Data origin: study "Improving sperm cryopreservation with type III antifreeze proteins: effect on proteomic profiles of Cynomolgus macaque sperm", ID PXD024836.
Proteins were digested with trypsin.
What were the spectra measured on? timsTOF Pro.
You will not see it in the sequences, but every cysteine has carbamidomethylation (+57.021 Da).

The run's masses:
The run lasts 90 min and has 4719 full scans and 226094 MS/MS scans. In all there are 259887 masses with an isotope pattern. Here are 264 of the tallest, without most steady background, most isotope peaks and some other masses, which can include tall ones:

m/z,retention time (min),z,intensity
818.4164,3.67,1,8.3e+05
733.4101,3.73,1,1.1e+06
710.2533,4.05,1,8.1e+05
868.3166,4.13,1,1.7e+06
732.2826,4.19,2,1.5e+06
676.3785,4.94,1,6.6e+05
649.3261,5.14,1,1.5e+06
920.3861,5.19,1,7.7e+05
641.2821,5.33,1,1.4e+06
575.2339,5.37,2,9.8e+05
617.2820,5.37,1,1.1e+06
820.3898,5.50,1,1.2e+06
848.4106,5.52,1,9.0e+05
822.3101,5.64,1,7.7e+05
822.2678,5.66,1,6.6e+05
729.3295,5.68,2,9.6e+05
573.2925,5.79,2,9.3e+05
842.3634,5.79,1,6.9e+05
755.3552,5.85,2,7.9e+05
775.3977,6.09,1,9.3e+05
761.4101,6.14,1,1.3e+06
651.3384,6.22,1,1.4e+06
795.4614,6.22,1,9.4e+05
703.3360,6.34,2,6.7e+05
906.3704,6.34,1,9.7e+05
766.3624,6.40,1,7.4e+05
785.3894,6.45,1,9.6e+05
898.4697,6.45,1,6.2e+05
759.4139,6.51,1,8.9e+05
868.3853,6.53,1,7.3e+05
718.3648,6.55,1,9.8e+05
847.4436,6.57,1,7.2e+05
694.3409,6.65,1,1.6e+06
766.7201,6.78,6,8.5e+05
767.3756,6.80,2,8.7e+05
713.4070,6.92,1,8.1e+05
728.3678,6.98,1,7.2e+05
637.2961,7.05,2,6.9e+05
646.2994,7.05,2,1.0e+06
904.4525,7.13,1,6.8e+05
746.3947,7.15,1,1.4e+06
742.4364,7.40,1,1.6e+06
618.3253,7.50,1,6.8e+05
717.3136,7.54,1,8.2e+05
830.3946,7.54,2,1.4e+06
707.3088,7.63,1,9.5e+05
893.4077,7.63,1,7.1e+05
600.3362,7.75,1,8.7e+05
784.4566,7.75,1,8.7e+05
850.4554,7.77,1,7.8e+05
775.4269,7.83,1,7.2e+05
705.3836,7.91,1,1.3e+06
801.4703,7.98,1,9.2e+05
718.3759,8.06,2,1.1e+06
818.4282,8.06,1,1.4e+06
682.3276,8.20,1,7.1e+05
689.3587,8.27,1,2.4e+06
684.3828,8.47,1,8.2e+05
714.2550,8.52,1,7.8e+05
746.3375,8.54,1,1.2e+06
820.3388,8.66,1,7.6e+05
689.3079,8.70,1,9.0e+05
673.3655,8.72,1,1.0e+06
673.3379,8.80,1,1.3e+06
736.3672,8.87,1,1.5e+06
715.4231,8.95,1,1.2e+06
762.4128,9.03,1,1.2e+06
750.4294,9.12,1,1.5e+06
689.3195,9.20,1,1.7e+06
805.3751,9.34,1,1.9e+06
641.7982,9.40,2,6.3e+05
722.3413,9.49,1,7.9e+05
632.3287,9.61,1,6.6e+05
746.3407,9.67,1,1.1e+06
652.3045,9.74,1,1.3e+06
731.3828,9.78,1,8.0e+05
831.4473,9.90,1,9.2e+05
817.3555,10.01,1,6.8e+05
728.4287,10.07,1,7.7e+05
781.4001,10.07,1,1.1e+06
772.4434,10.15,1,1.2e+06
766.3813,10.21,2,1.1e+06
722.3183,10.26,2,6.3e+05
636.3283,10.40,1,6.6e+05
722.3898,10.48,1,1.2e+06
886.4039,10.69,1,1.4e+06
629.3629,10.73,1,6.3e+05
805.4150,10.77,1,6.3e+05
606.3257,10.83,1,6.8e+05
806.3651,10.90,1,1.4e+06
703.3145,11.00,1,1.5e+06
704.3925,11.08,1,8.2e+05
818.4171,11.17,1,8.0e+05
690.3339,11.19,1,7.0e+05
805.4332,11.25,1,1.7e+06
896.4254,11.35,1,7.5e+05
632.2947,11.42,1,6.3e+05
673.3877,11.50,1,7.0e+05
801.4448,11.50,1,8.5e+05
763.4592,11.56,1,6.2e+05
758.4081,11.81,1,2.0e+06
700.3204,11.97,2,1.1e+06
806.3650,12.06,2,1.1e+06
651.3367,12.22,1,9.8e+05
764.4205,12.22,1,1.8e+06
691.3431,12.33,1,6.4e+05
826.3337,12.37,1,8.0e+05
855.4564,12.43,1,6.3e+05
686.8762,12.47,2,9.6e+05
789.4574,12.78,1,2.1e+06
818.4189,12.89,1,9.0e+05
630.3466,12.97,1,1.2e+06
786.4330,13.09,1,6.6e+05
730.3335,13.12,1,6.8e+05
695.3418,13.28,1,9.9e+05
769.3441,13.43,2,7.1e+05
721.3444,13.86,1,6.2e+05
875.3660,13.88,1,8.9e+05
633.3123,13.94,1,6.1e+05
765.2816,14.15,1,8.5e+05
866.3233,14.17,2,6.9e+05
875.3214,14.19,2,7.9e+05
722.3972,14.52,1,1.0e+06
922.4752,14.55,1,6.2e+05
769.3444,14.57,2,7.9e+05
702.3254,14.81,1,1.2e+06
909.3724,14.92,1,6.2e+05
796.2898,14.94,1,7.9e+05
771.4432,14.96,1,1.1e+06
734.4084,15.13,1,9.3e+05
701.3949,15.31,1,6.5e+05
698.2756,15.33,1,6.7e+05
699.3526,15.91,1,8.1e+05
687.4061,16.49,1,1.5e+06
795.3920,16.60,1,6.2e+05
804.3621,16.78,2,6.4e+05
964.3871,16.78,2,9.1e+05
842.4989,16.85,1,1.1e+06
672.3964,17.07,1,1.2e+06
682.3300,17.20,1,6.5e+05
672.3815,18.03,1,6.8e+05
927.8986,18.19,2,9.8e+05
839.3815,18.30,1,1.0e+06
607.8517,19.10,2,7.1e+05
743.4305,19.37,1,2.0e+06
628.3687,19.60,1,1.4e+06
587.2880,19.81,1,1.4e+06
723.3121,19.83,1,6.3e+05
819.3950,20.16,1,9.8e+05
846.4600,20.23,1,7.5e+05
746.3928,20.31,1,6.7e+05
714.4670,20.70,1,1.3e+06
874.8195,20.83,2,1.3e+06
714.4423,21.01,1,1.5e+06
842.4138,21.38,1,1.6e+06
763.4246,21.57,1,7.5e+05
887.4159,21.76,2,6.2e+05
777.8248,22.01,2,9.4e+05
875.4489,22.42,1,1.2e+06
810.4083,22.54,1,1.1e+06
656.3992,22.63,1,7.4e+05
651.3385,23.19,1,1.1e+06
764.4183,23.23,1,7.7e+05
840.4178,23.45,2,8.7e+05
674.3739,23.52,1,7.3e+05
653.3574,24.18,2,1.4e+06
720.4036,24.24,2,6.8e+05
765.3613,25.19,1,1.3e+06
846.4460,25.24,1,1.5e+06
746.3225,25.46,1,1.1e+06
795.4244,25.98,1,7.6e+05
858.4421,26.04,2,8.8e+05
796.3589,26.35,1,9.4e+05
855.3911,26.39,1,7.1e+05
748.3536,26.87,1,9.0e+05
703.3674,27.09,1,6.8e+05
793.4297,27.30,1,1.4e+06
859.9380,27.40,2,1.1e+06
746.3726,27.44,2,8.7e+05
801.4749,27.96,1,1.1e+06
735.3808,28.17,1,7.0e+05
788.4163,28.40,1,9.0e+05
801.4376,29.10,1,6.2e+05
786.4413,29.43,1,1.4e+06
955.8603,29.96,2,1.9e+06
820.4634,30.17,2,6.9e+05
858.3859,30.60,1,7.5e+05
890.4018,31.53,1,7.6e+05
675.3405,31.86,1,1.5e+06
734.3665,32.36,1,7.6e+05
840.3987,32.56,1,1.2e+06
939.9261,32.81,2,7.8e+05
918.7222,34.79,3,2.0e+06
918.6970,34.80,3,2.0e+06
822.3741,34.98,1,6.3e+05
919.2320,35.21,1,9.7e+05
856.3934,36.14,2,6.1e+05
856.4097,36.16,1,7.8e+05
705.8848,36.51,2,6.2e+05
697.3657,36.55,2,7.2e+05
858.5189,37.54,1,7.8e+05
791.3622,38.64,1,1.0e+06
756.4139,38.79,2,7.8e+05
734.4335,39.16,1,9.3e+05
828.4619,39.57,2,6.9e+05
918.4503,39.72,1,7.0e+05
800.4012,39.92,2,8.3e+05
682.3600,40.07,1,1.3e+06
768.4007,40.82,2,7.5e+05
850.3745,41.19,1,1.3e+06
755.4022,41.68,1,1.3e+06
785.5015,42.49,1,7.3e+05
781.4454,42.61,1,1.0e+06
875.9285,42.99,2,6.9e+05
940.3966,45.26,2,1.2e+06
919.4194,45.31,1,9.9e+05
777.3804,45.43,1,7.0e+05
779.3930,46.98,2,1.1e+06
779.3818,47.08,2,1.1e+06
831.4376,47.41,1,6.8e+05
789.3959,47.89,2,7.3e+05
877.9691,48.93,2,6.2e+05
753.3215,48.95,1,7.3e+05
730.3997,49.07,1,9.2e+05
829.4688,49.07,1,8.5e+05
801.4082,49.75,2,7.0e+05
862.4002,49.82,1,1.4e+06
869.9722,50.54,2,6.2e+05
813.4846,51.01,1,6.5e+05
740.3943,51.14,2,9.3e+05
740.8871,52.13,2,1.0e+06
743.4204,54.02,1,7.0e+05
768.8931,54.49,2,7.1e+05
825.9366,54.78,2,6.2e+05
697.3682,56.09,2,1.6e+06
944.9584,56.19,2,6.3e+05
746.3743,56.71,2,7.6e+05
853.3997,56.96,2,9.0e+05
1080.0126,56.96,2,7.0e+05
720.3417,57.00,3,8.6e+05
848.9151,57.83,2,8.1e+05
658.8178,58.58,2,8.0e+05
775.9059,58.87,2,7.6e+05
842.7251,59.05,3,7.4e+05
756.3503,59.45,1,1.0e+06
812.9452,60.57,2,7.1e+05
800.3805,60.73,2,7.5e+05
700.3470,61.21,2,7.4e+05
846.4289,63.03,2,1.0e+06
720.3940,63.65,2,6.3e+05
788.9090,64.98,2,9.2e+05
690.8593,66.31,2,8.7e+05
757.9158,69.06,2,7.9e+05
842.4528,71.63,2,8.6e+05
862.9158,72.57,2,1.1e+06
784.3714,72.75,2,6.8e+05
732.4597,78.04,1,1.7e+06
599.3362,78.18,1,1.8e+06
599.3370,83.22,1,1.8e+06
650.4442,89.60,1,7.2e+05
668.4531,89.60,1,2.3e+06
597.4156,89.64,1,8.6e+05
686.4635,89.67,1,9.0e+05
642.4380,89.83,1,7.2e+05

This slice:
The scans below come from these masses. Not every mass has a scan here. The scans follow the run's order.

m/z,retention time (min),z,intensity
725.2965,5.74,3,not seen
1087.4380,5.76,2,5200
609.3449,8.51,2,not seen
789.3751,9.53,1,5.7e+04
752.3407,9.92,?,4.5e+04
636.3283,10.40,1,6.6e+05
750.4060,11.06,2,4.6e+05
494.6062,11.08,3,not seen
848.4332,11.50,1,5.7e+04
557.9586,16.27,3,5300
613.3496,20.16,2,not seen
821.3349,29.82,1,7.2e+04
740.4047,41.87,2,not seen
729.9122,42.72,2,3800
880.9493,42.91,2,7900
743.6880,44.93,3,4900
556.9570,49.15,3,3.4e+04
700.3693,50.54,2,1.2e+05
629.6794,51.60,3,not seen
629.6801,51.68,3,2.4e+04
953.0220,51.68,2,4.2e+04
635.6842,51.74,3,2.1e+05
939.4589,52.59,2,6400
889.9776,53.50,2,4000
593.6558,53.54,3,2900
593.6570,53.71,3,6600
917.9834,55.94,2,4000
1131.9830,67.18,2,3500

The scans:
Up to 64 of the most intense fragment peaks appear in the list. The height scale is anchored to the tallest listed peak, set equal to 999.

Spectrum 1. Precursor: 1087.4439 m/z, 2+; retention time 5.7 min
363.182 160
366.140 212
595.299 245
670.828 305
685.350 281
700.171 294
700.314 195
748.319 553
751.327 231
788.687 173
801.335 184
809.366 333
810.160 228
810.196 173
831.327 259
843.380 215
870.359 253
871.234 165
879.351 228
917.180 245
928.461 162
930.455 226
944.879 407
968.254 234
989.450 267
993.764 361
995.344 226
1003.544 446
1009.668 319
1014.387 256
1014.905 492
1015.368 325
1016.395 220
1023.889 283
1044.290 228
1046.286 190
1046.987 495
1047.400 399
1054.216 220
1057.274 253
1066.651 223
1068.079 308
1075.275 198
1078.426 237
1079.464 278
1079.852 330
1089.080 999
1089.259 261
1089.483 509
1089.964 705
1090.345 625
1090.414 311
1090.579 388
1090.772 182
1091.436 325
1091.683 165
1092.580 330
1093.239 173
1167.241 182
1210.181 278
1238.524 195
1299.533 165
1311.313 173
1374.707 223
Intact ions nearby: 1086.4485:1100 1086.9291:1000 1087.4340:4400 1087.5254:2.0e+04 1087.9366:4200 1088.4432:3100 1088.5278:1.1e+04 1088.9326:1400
Proposed peptides:
* KECPPSCHSDIDCPQTDK, probability 0.60
Ions assigned: 363.182 (y3), 748.319 (y6), 870.359 (y15-NH3^2), 1014.387 (b17^2), 1014.905 (y17-NH3^2), 1078.426 (prec-H2O^2)

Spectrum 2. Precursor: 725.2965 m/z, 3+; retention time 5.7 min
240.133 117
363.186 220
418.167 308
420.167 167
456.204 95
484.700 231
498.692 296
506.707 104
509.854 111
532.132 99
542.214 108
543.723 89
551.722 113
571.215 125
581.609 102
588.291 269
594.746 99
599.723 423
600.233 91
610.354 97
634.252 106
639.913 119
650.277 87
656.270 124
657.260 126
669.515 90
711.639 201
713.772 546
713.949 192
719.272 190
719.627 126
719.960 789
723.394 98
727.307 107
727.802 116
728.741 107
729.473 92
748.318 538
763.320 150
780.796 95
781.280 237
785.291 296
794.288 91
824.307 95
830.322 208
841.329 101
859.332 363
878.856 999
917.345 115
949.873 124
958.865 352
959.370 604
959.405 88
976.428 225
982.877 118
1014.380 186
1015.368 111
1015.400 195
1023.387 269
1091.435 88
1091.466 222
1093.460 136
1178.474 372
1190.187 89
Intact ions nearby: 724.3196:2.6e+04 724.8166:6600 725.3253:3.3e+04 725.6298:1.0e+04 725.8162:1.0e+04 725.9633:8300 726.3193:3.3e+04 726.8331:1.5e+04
Proposed peptides:
* KECPPSCHSDIDCPQTDK, probability 0.99
Ions assigned: 240.133 (b2-H2O), 363.186 (y3), 418.167 (b3), 498.692 (b8^2), 542.214 (b9^2), 588.291 (y5), 599.723 (b10^2), 656.270 (b11^2), 713.772 (b12^2), 719.627 (prec-NH3^3), 748.318 (y6), 785.291 (b13-NH3^2), 830.322 (y14^2), 841.329 (b7-H2O), 859.332 (b7), 878.856 (y15^2), 949.873 (y16-H2O^2), 958.865 (y16^2), 959.370 (y16^2+i), 959.405 (y8-NH3), 976.428 (y8), 1014.380 (b17^2), 1023.387 (y17^2), 1091.466 (y9), 1178.474 (y10)

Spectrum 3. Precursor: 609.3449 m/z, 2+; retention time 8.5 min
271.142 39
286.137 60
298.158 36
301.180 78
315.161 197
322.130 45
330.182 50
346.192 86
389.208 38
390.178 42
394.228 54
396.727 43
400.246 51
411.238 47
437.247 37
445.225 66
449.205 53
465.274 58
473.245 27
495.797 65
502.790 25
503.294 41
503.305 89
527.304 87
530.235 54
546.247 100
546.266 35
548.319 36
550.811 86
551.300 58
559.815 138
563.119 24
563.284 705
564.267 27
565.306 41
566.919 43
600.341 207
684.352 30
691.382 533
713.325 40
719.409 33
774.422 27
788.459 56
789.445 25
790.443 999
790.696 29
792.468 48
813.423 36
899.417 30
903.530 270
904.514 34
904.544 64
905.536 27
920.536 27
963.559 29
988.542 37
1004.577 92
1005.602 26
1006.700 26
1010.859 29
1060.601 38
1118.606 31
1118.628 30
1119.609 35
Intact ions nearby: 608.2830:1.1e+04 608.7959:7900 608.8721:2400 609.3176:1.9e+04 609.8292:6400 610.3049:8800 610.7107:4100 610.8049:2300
Proposed peptides:
* VNTIVKPYQR, probability 0.99
Ions assigned: 315.161 (b3), 346.192 (y5^2), 449.205 (y3-NH3), 502.790 (y8^2), 527.304 (b5), 546.266 (y4-NH3), 550.811 (y9-H2O^2), 551.300 (y9-NH3^2), 559.815 (y9^2), 563.284 (y4), 600.341 (prec-H2O^2), 691.382 (y5), 790.443 (y6), 903.530 (y7), 1004.577 (y8), 1118.628 (y9)

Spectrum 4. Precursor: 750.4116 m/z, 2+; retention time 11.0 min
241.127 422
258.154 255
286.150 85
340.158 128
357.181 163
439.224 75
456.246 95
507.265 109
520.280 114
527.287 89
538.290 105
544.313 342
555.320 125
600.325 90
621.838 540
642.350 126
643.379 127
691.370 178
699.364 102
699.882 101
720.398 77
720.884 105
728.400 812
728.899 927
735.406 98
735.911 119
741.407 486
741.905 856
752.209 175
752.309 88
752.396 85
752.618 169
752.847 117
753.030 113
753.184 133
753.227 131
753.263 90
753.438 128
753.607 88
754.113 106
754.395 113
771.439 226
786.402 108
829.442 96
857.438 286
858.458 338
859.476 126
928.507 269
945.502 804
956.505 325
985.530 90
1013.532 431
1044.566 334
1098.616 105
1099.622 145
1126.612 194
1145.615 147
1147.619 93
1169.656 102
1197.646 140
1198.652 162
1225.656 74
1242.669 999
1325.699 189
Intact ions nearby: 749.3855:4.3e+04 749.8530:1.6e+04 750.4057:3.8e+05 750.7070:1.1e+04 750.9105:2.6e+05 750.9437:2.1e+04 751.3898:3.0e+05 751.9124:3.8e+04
Proposed peptides:
* TRPTVSSGAVGLAQR, probability 0.99
Ions assigned: 241.127 (b2-NH3), 258.154 (b2), 286.150 (y2-NH3), 357.181 (y3-NH3), 439.224 (b4-NH3), 456.246 (b4), 507.265 (b11^2), 527.287 (y5-NH3), 538.290 (b5-NH3), 544.313 (y5), 555.320 (b5), 621.838 (y13^2), 642.350 (b6), 643.379 (y6), 691.370 (y14-NH3^2), 699.882 (y14^2), 741.407 (prec-H2O^2), 741.905 (prec-NH3^2), 771.439 (y8), 786.402 (b8), 829.442 (a9), 857.438 (b9), 858.458 (y9), 928.507 (a10), 945.502 (y10), 956.505 (b10), 985.530 (a11), 1013.532 (b11), 1044.566 (y11), 1098.616 (a12), 1126.612 (b12), 1145.615 (y12), 1169.656 (a13), 1197.646 (b13), 1198.652 (b13+i), 1225.656 (y13-NH3), 1242.669 (y13), 1325.699 (b14)

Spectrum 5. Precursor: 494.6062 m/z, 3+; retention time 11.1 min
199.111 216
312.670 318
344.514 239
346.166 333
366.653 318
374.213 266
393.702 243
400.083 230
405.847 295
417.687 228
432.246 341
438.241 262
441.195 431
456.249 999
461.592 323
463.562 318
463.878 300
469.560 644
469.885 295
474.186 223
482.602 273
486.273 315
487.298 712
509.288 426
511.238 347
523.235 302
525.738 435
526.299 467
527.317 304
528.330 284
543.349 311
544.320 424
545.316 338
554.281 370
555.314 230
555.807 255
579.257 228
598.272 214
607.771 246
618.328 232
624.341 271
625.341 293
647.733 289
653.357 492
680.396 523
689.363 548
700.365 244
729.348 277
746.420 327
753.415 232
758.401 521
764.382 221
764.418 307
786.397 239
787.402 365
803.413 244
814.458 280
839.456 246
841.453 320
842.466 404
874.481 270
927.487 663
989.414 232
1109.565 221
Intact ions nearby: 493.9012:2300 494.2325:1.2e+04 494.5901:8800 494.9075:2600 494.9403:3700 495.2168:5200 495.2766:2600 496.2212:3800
Proposed peptides: unknown

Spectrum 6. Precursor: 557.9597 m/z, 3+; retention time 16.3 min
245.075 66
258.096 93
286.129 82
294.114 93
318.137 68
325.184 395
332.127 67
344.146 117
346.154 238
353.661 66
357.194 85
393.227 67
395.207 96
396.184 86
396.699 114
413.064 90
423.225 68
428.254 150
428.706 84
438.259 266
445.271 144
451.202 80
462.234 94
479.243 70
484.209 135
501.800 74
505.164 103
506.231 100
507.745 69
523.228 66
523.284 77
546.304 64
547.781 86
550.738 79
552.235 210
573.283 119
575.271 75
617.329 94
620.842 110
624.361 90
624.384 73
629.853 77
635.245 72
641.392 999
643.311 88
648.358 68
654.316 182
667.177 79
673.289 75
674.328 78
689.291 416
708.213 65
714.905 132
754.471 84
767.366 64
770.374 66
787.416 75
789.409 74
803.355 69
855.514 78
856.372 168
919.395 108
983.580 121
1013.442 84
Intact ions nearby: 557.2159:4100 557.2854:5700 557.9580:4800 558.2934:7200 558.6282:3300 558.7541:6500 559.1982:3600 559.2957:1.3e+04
Proposed peptides:
* DEVAHHQTIPVQIGK, probability 0.99
Ions assigned: 245.075 (b2), 325.184 (int. PVQ), 344.146 (b3), 445.271 (y4), 552.235 (b5), 620.842 (y11-NH3^2), 624.361 (y6-NH3), 641.392 (y6), 689.291 (b6), 754.471 (y7), 855.514 (y8), 983.580 (y9)

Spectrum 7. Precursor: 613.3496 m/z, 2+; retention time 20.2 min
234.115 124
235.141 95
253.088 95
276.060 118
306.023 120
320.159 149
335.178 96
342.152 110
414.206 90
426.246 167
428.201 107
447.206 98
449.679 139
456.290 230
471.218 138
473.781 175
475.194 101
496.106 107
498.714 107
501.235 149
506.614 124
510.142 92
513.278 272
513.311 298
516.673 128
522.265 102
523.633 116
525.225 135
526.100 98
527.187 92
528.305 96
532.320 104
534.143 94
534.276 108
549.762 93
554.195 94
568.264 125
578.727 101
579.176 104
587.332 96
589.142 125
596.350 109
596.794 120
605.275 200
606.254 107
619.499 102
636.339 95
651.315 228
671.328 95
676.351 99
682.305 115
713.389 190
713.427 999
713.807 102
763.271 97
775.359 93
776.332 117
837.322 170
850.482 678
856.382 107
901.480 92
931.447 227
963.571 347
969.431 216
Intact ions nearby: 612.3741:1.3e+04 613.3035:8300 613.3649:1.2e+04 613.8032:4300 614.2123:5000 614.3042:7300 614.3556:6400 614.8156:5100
Proposed peptides:
* YVIHTVGPIAR, probability 0.99
Ions assigned: 235.141 (a2), 456.290 (y4), 513.278 (b4), 513.311 (y5), 713.389 (b6), 713.427 (y7), 850.482 (y8), 963.571 (y9)

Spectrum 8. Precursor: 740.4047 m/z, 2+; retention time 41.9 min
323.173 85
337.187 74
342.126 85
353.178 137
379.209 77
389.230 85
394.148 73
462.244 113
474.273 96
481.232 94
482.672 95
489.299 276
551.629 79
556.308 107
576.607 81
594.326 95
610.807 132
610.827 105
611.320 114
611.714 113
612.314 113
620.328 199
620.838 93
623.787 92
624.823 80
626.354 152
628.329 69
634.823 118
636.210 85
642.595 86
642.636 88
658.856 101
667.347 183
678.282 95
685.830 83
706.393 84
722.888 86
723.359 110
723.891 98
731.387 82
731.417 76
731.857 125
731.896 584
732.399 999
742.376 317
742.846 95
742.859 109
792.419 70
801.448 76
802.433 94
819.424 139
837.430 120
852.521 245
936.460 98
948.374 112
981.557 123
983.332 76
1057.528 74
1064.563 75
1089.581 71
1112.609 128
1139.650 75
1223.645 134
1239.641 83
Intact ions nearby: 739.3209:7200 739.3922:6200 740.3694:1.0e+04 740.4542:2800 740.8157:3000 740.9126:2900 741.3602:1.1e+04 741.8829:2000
Proposed peptides:
* QLQEELLHTQLK, probability 0.99
Ions assigned: 353.178 (b3-NH3), 481.232 (b4-H2O), 489.299 (y4), 610.807 (b10^2), 610.827 (y10-H2O^2), 611.320 (y10-NH3^2), 626.354 (y5), 667.347 (b11^2), 723.359 (b6-H2O), 731.387 (prec-H2O^2), 731.896 (prec-NH3^2), 732.399 (prec-NH3^2+i), 837.430 (b7-NH3), 852.521 (y7), 981.557 (y8)

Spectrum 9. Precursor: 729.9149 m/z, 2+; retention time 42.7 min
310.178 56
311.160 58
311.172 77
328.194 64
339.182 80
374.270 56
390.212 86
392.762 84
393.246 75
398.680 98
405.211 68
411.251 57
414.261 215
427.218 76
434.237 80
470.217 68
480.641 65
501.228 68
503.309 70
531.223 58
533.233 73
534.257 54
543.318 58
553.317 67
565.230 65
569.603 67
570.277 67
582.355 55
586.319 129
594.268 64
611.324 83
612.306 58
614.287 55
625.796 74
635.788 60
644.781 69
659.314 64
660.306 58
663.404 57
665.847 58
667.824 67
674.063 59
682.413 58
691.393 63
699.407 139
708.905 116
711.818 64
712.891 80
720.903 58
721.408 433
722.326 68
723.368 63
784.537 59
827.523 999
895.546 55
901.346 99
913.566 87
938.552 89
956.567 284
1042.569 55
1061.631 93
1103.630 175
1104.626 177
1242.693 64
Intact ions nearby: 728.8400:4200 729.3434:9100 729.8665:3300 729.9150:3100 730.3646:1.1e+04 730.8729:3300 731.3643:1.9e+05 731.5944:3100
Proposed peptides:
* QAGVFEPTIVK[Carbamyl]VK, probability 0.30
* QAGVFEPTIVKVK[Carbamyl], probability 0.05
The fragments leave the site open.
Ions assigned for the leading candidate: 543.318 (y9-H2O^2), 614.287 (b6-H2O), 720.903 (prec-H2O^2), 721.408 (prec-NH3^2), 827.523 (y7), 938.552 (y8-H2O), 956.567 (y8), 1042.569 (b10), 1103.630 (y9), 1104.626 (y9+i), 1242.693 (y11-NH3)

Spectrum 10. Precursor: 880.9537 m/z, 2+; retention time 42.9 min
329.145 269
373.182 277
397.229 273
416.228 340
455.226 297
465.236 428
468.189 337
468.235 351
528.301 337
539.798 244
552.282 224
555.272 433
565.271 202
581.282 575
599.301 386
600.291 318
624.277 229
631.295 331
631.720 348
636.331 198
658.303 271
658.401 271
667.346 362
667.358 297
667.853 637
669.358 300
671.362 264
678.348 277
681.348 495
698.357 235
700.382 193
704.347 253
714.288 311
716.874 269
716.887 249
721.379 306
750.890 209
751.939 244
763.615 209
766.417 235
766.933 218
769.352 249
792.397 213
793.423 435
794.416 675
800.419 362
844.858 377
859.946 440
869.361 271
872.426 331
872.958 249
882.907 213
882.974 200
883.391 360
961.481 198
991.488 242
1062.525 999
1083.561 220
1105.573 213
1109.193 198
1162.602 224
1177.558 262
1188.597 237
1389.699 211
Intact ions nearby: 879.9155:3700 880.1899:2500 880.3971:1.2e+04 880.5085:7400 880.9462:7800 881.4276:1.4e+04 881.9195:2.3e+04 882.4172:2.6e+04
Proposed peptides:
* DNVVHLNSLITSGYTK, probability 0.90
Ions assigned: 329.145 (b3), 468.235 (y4), 555.272 (y5), 565.271 (b5), 667.346 (b13-NH3^2), 667.358 (y12^2), 678.348 (b6), 716.887 (y13^2), 766.417 (y14^2), 792.397 (b7), 1083.561 (y10), 1105.573 (b10)

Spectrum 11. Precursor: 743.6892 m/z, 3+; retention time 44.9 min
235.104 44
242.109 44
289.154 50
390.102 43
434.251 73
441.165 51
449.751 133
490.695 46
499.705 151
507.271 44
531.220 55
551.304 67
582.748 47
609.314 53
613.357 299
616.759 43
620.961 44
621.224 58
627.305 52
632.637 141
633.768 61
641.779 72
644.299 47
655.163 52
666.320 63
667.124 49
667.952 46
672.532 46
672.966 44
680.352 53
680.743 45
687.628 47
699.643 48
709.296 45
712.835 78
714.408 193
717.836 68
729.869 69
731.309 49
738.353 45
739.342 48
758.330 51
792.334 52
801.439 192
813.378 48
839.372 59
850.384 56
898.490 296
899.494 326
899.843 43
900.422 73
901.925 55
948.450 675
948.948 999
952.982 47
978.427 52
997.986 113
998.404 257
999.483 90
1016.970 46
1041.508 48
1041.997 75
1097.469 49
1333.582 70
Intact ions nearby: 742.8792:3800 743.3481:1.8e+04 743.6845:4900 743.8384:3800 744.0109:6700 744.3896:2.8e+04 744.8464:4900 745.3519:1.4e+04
Proposed peptides:
* FSVPVQHFCGGDPSTPIEVR, probability 0.99
Ions assigned: 235.104 (b2), 390.102 (int. CGGD), 449.751 (y8^2), 507.271 (y9^2), 609.314 (int. PVQHF), 613.357 (y5), 632.637 (y17^3), 644.299 (y12^2), 714.408 (y6), 717.836 (y13^2), 758.330 (b14^2), 801.439 (y7), 850.384 (y15^2), 898.490 (y8), 899.494 (y8+i), 948.450 (y17^2), 948.948 (y17^2+i), 978.427 (b18^2), 997.986 (y18^2), 1041.508 (y19^2)

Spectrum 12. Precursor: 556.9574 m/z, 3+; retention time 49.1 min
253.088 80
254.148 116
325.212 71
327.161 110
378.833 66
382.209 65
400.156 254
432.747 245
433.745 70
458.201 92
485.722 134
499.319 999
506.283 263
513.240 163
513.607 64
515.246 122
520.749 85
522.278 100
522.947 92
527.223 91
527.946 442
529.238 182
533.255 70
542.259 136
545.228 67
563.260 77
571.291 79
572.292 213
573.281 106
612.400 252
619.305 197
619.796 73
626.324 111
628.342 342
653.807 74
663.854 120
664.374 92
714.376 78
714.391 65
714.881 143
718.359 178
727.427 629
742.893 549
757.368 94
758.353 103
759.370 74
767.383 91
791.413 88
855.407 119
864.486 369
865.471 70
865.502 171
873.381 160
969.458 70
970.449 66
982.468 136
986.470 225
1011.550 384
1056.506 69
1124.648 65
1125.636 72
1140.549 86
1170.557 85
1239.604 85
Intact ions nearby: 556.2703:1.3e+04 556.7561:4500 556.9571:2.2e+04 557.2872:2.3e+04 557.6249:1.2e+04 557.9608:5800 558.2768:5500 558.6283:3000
Proposed peptides:
* SPGTAMIFHDIPGVVK, probability 0.99
Ions assigned: 254.148 (int. PGV), 327.161 (int. PGTA), 400.156 (int. FHD), 432.747 (y8^2), 458.201 (int. PGTAM), 499.319 (y5), 506.283 (y9^2), 513.240 (int. IFHD), 527.223 (b6-H2O), 527.946 (y15^3), 529.238 (b10^2), 545.228 (b6), 612.400 (y6), 628.342 (y11^2), 653.807 (b13-H2O^2), 663.854 (y12^2), 714.391 (y13^2), 727.427 (y7), 742.893 (y14^2), 791.413 (y15^2), 864.486 (y8), 1011.550 (y9), 1124.648 (y10), 1170.557 (b11)

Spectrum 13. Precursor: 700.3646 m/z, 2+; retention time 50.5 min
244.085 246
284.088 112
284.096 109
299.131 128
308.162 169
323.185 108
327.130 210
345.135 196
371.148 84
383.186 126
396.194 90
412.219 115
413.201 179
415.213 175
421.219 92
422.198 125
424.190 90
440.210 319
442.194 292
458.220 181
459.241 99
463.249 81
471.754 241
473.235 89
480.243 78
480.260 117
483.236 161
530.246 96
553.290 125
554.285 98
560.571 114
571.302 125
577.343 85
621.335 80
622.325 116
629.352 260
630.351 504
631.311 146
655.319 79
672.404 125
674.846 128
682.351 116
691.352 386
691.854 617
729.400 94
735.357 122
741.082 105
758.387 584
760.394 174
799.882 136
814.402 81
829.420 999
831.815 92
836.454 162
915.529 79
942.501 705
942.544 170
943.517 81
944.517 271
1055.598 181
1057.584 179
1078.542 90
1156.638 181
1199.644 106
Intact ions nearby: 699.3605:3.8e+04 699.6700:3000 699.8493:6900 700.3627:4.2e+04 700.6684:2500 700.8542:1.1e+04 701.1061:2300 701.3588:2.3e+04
Proposed peptides:
* QDTILAEGLHFR, probability 0.99
Ions assigned: 244.085 (b2), 327.130 (b3-H2O), 345.135 (b3), 415.213 (y7^2), 440.210 (b4-H2O), 458.220 (b4), 459.241 (y3), 463.249 (y8-NH3^2), 471.754 (y8^2), 553.290 (b5-H2O), 554.285 (b5-NH3), 571.302 (b5), 629.352 (y5), 691.352 (prec-H2O^2), 691.854 (prec-NH3^2), 758.387 (y6), 829.420 (y7), 942.501 (y8), 1055.598 (y9), 1078.542 (b10), 1156.638 (y10)

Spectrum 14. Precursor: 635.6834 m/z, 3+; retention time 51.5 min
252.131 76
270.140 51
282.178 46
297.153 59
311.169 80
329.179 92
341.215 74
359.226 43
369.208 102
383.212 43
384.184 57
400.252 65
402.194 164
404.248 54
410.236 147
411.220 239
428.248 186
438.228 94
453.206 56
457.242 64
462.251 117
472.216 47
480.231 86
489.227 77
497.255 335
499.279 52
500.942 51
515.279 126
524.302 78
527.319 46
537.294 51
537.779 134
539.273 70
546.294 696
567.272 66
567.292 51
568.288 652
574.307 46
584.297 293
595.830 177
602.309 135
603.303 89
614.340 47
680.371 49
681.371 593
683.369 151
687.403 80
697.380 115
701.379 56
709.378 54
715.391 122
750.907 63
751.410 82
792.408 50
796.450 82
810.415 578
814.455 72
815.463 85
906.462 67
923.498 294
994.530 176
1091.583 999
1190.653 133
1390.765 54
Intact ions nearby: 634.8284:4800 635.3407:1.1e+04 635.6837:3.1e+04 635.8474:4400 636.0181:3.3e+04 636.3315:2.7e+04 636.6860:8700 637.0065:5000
Proposed peptides:
* ISSVQSIVPALEIANAHR, probability 0.99
Ions assigned: 270.140 (b3-H2O), 282.178 (int. PAL), 311.169 (int. QSI-H2O), 329.179 (int. QSI), 369.208 (b4-H2O), 383.212 (y3), 402.194 (int. SSVQ), 411.220 (int. PALE), 428.248 (int. VQSI), 462.251 (y8^2), 480.231 (y4-NH3), 497.255 (y4), 515.279 (b5), 524.302 (int. PALEI), 537.294 (y10-H2O^2), 537.779 (y10-NH3^2), 546.294 (y10^2), 568.288 (y5), 584.297 (b6-H2O), 595.830 (y11^2), 602.309 (b6), 681.371 (y6), 697.380 (b7-H2O), 715.391 (b7), 750.907 (y14-H2O^2), 751.410 (y14-NH3^2), 792.408 (y7-H2O), 796.450 (b8-H2O), 810.415 (y7), 814.455 (b8), 906.462 (y8-NH3), 923.498 (y8), 994.530 (y9), 1091.583 (y10), 1190.653 (y11), 1390.765 (y13)

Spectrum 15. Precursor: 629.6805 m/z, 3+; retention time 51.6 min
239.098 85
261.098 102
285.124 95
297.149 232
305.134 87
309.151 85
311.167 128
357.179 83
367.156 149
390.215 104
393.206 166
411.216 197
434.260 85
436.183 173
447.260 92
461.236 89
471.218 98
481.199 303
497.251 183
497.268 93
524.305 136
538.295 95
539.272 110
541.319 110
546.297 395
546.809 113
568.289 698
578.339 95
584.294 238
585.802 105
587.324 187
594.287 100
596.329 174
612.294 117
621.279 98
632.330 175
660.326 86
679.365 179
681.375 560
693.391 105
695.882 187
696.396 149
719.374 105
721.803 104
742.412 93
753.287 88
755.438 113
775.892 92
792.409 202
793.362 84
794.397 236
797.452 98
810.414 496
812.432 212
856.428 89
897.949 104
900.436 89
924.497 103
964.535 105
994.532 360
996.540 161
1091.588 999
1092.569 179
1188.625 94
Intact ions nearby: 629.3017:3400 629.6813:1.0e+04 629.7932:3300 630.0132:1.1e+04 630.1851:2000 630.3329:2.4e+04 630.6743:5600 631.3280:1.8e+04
Proposed peptides:
* IS[Dehydrated]SVQSIVPALEIANAHR, probability 0.40
* ISS[Dehydrated]VQSIVPALEIANAHR, probability 0.40
The fragments leave the site open.
Ions assigned for the leading candidate: 411.216 (int. PALE), 497.251 (y4), 497.268 (b5), 524.305 (int. PALEI), 546.297 (y10^2), 568.289 (y5), 584.294 (b6), 587.324 (y11-NH3^2), 679.365 (b7-H2O), 681.375 (y6), 695.882 (y13^2), 792.409 (y7-H2O), 810.414 (y7), 964.535 (b10), 994.532 (y9), 1091.588 (y10)

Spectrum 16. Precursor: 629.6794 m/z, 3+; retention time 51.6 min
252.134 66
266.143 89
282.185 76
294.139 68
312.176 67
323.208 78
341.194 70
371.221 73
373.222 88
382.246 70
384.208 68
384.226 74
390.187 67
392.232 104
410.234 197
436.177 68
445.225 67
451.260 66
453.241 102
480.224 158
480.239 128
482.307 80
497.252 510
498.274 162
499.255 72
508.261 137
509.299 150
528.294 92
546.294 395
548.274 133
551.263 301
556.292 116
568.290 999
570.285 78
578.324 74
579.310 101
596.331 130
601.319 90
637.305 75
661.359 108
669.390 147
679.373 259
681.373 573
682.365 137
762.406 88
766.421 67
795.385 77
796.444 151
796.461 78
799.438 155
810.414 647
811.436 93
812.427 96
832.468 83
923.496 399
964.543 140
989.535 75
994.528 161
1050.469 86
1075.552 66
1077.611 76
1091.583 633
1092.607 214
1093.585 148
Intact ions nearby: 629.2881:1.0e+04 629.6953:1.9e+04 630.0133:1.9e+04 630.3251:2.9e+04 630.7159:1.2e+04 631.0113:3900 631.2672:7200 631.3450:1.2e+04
Proposed peptides:
* IS[Dehydrated]SVQSIVPALEIANAHR, probability 0.20
* ISS[Dehydrated]VQSIVPALEIANAHR, probability 0.20
The fragments leave the site open.
Ions assigned for the leading candidate: 252.134 (b3-H2O), 312.176 (y2), 341.194 (y6^2), 453.241 (y8-H2O^2), 480.224 (y4-NH3), 480.239 (b5-NH3), 497.252 (y4), 546.294 (y10^2), 551.263 (y5-NH3), 568.290 (y5), 679.373 (b7-H2O), 681.373 (y6), 796.461 (b8), 810.414 (y7), 923.496 (y8), 964.543 (b10), 994.528 (y9), 1077.611 (b11), 1091.583 (y10)

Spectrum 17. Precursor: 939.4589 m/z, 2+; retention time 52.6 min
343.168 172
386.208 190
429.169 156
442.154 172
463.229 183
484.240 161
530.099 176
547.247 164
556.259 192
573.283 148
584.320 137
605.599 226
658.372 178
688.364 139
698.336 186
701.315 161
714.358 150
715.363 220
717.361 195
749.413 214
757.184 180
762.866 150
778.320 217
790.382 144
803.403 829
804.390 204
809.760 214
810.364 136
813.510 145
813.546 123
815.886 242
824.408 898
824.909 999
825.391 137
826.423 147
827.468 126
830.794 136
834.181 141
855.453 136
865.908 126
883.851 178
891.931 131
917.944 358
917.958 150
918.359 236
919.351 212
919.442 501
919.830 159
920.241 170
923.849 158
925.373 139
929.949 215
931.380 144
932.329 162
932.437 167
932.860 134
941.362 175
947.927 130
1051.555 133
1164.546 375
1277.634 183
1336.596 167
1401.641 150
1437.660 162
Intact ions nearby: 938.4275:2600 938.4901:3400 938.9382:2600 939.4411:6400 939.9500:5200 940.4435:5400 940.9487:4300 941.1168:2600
Proposed peptides:
* VMPICLPSK[Carbamyl]DYAEVGR, probability 0.35
Ions assigned: 701.315 (b12-NH3^2), 714.358 (b6), 815.886 (y14-NH3^2), 824.408 (y14^2), 824.909 (y14^2+i), 1164.546 (y10), 1277.634 (y11), 1401.641 (b12-NH3), 1437.660 (y12)

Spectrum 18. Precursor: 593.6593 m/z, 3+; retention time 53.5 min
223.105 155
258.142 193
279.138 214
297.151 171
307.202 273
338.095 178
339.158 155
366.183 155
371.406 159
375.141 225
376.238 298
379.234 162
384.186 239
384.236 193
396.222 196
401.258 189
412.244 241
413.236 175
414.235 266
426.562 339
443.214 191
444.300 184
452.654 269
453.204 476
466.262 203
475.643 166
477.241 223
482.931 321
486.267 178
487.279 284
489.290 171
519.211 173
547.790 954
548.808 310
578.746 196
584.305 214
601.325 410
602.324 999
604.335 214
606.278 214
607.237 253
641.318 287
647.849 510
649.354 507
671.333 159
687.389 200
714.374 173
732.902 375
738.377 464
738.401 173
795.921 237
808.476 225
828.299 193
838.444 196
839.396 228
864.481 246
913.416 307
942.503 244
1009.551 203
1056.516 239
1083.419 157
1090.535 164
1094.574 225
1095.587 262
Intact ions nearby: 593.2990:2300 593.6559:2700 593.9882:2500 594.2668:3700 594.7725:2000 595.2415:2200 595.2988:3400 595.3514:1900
Proposed peptides:
* GLGSGLSLSGIVHPELSR, probability 0.45
* GLGSGLSLSGLVHPELSR, probability 0.45
The I/L forms fit the peaks equally well.
Ions assigned for the leading candidate: 258.142 (int. LGS), 297.151 (b4-H2O), 477.241 (int. HPEL), 486.267 (y4-H2O), 547.790 (y10^2), 584.305 (y5-NH3), 601.325 (y5), 604.335 (y11^2), 647.849 (y12^2), 732.902 (y14^2), 738.401 (y6), 795.921 (y16-H2O^2), 942.503 (b11), 1094.574 (y10)

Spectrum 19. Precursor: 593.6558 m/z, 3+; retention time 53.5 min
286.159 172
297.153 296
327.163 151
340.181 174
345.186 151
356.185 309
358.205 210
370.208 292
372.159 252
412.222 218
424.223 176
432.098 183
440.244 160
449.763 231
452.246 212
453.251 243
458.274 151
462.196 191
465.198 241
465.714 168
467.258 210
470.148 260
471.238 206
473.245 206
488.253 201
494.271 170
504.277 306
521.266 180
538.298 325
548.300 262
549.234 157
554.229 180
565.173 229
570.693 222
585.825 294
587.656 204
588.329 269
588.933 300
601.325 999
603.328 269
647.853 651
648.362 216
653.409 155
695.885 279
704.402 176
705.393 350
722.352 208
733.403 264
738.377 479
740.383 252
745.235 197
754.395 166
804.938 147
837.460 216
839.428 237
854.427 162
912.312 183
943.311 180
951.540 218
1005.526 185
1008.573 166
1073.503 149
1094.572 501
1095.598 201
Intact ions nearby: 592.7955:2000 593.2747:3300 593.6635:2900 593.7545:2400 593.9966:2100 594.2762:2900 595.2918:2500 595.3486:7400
Proposed peptides:
* GLGSGLSLSGIVHPELSR, probability 0.45
* GLGSGLSLSGLVHPELSR, probability 0.45
The I/L forms fit the peaks equally well.
Ions assigned for the leading candidate: 297.153 (b4-H2O), 358.205 (y3-NH3), 467.258 (b6-H2O), 504.277 (y4), 587.656 (prec-H2O^3), 601.325 (y5), 647.853 (y12^2), 695.885 (y13-NH3^2), 704.402 (y13^2), 738.377 (y6), 754.395 (b9-H2O), 804.938 (y16^2), 837.460 (y7)

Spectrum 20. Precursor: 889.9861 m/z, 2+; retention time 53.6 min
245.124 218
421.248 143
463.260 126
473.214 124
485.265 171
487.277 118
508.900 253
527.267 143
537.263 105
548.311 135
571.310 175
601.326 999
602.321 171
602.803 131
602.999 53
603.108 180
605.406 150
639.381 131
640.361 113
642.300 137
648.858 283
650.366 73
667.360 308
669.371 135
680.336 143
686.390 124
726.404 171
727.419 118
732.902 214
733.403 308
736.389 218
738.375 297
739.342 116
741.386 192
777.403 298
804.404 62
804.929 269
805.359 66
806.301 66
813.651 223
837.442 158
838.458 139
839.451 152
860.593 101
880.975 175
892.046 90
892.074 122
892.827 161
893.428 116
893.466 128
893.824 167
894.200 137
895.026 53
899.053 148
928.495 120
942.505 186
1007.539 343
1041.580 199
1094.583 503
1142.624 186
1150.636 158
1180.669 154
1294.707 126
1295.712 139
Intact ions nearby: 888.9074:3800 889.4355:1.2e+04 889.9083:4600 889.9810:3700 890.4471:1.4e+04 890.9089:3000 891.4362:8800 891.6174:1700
Proposed peptides:
* GLGSGLSLSGIVHPELSR, probability 0.45
* GLGSGLSLSGLVHPELSR, probability 0.45
The I/L forms fit the peaks equally well.
Ions assigned for the leading candidate: 245.124 (y2-NH3), 485.265 (b6), 601.326 (y5), 667.360 (b8-H2O), 732.902 (y14^2), 733.403 (y14^2+i), 738.375 (y6), 804.929 (y16^2), 837.442 (y7), 880.975 (prec-H2O^2), 942.505 (b11), 1007.539 (y9), 1041.580 (b12), 1094.583 (y10), 1294.707 (y12), 1295.712 (y12+i)

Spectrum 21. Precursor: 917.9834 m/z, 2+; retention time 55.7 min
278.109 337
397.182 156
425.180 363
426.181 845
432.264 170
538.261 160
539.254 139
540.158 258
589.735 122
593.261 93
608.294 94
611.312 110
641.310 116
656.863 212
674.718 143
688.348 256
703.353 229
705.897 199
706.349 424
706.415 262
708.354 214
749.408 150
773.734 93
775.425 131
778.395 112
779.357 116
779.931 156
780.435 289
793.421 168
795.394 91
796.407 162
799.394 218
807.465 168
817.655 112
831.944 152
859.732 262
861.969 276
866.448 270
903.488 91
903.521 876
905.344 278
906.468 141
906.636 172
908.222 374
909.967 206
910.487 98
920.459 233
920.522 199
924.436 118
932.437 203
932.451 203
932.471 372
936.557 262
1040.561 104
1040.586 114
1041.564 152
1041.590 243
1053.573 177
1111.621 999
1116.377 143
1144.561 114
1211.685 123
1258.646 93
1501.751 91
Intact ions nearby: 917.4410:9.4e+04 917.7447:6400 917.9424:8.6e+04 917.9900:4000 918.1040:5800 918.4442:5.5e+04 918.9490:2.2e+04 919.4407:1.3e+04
Proposed peptides:
* NYFISVAHPNLFIATK, probability 0.90
Ions assigned: 278.109 (b2), 397.182 (a3), 425.180 (b3), 538.261 (b4), 705.897 (y13^2), 706.349 (b6-H2O), 795.394 (b7), 903.521 (y8), 932.471 (b8), 1040.586 (y9), 1111.621 (y10)

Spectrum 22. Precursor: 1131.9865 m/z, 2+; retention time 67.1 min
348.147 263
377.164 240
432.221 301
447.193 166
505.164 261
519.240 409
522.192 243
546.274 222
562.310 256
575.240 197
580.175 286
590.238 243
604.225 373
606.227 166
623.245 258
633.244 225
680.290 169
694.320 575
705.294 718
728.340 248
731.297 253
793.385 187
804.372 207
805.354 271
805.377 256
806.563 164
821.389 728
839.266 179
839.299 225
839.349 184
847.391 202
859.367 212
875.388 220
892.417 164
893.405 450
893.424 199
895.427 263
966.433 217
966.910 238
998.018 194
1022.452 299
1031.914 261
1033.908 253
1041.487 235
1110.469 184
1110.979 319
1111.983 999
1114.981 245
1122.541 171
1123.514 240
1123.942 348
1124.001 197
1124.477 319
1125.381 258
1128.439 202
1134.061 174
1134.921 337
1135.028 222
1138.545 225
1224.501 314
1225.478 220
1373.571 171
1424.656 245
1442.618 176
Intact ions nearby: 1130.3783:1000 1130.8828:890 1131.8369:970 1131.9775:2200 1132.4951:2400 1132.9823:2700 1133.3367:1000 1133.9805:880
Proposed peptides:
* TVMENFVAFVDK[Carbamyl]CCAADDK, probability 0.65
* TVMENFVAFVDKCCAADDK[Carbamyl], probability 0.20
The fragments leave the site open.
Ions assigned for the leading candidate: 377.164 (y3), 432.221 (int. NFVA), 519.240 (y5), 575.240 (b5), 705.294 (b6-NH3), 793.385 (a7), 804.372 (b7-NH3), 821.389 (b7), 839.299 (y7), 875.388 (b8-NH3), 892.417 (b8), 966.433 (y16^2), 1022.452 (b9-NH3), 1138.545 (b10), 1224.501 (y10), 1442.618 (y12)

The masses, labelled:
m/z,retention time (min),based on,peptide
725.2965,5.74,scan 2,KECPPSCHSDIDCPQTDK
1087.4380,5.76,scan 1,KECPPSCHSDIDCPQTDK (uncertain)
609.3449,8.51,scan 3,VNTIVKPYQR
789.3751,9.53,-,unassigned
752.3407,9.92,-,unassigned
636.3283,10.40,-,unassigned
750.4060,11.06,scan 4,TRPTVSSGAVGLAQR
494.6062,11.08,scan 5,unassigned
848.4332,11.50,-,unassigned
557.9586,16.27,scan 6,DEVAHHQTIPVQIGK
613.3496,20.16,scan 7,YVIHTVGPIAR
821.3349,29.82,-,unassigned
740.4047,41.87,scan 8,QLQEELLHTQLK
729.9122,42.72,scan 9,QAGVFEPTIVK[Carbamyl]VK (only a guess)
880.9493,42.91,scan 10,DNVVHLNSLITSGYTK
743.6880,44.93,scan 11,FSVPVQHFCGGDPSTPIEVR
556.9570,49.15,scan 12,SPGTAMIFHDIPGVVK
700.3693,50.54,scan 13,QDTILAEGLHFR
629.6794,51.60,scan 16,IS[Dehydrated]SVQSIVPALEIANAHR (only a guess)
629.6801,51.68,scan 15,IS[Dehydrated]SVQSIVPALEIANAHR (site uncertain)
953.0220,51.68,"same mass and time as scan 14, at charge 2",ISSVQSIVPALEIANAHR
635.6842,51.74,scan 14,ISSVQSIVPALEIANAHR
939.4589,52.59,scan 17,VMPICLPSK[Carbamyl]DYAEVGR (only a guess)
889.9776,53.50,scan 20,GLGSGLSLSGIVHPELSR (I or L uncertain)
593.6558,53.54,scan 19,GLGSGLSLSGIVHPELSR (I or L uncertain)
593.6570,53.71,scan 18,GLGSGLSLSGIVHPELSR (I or L uncertain)
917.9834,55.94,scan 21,NYFISVAHPNLFIATK
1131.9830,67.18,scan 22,TVMENFVAFVDK[Carbamyl]CCAADDK (site uncertain)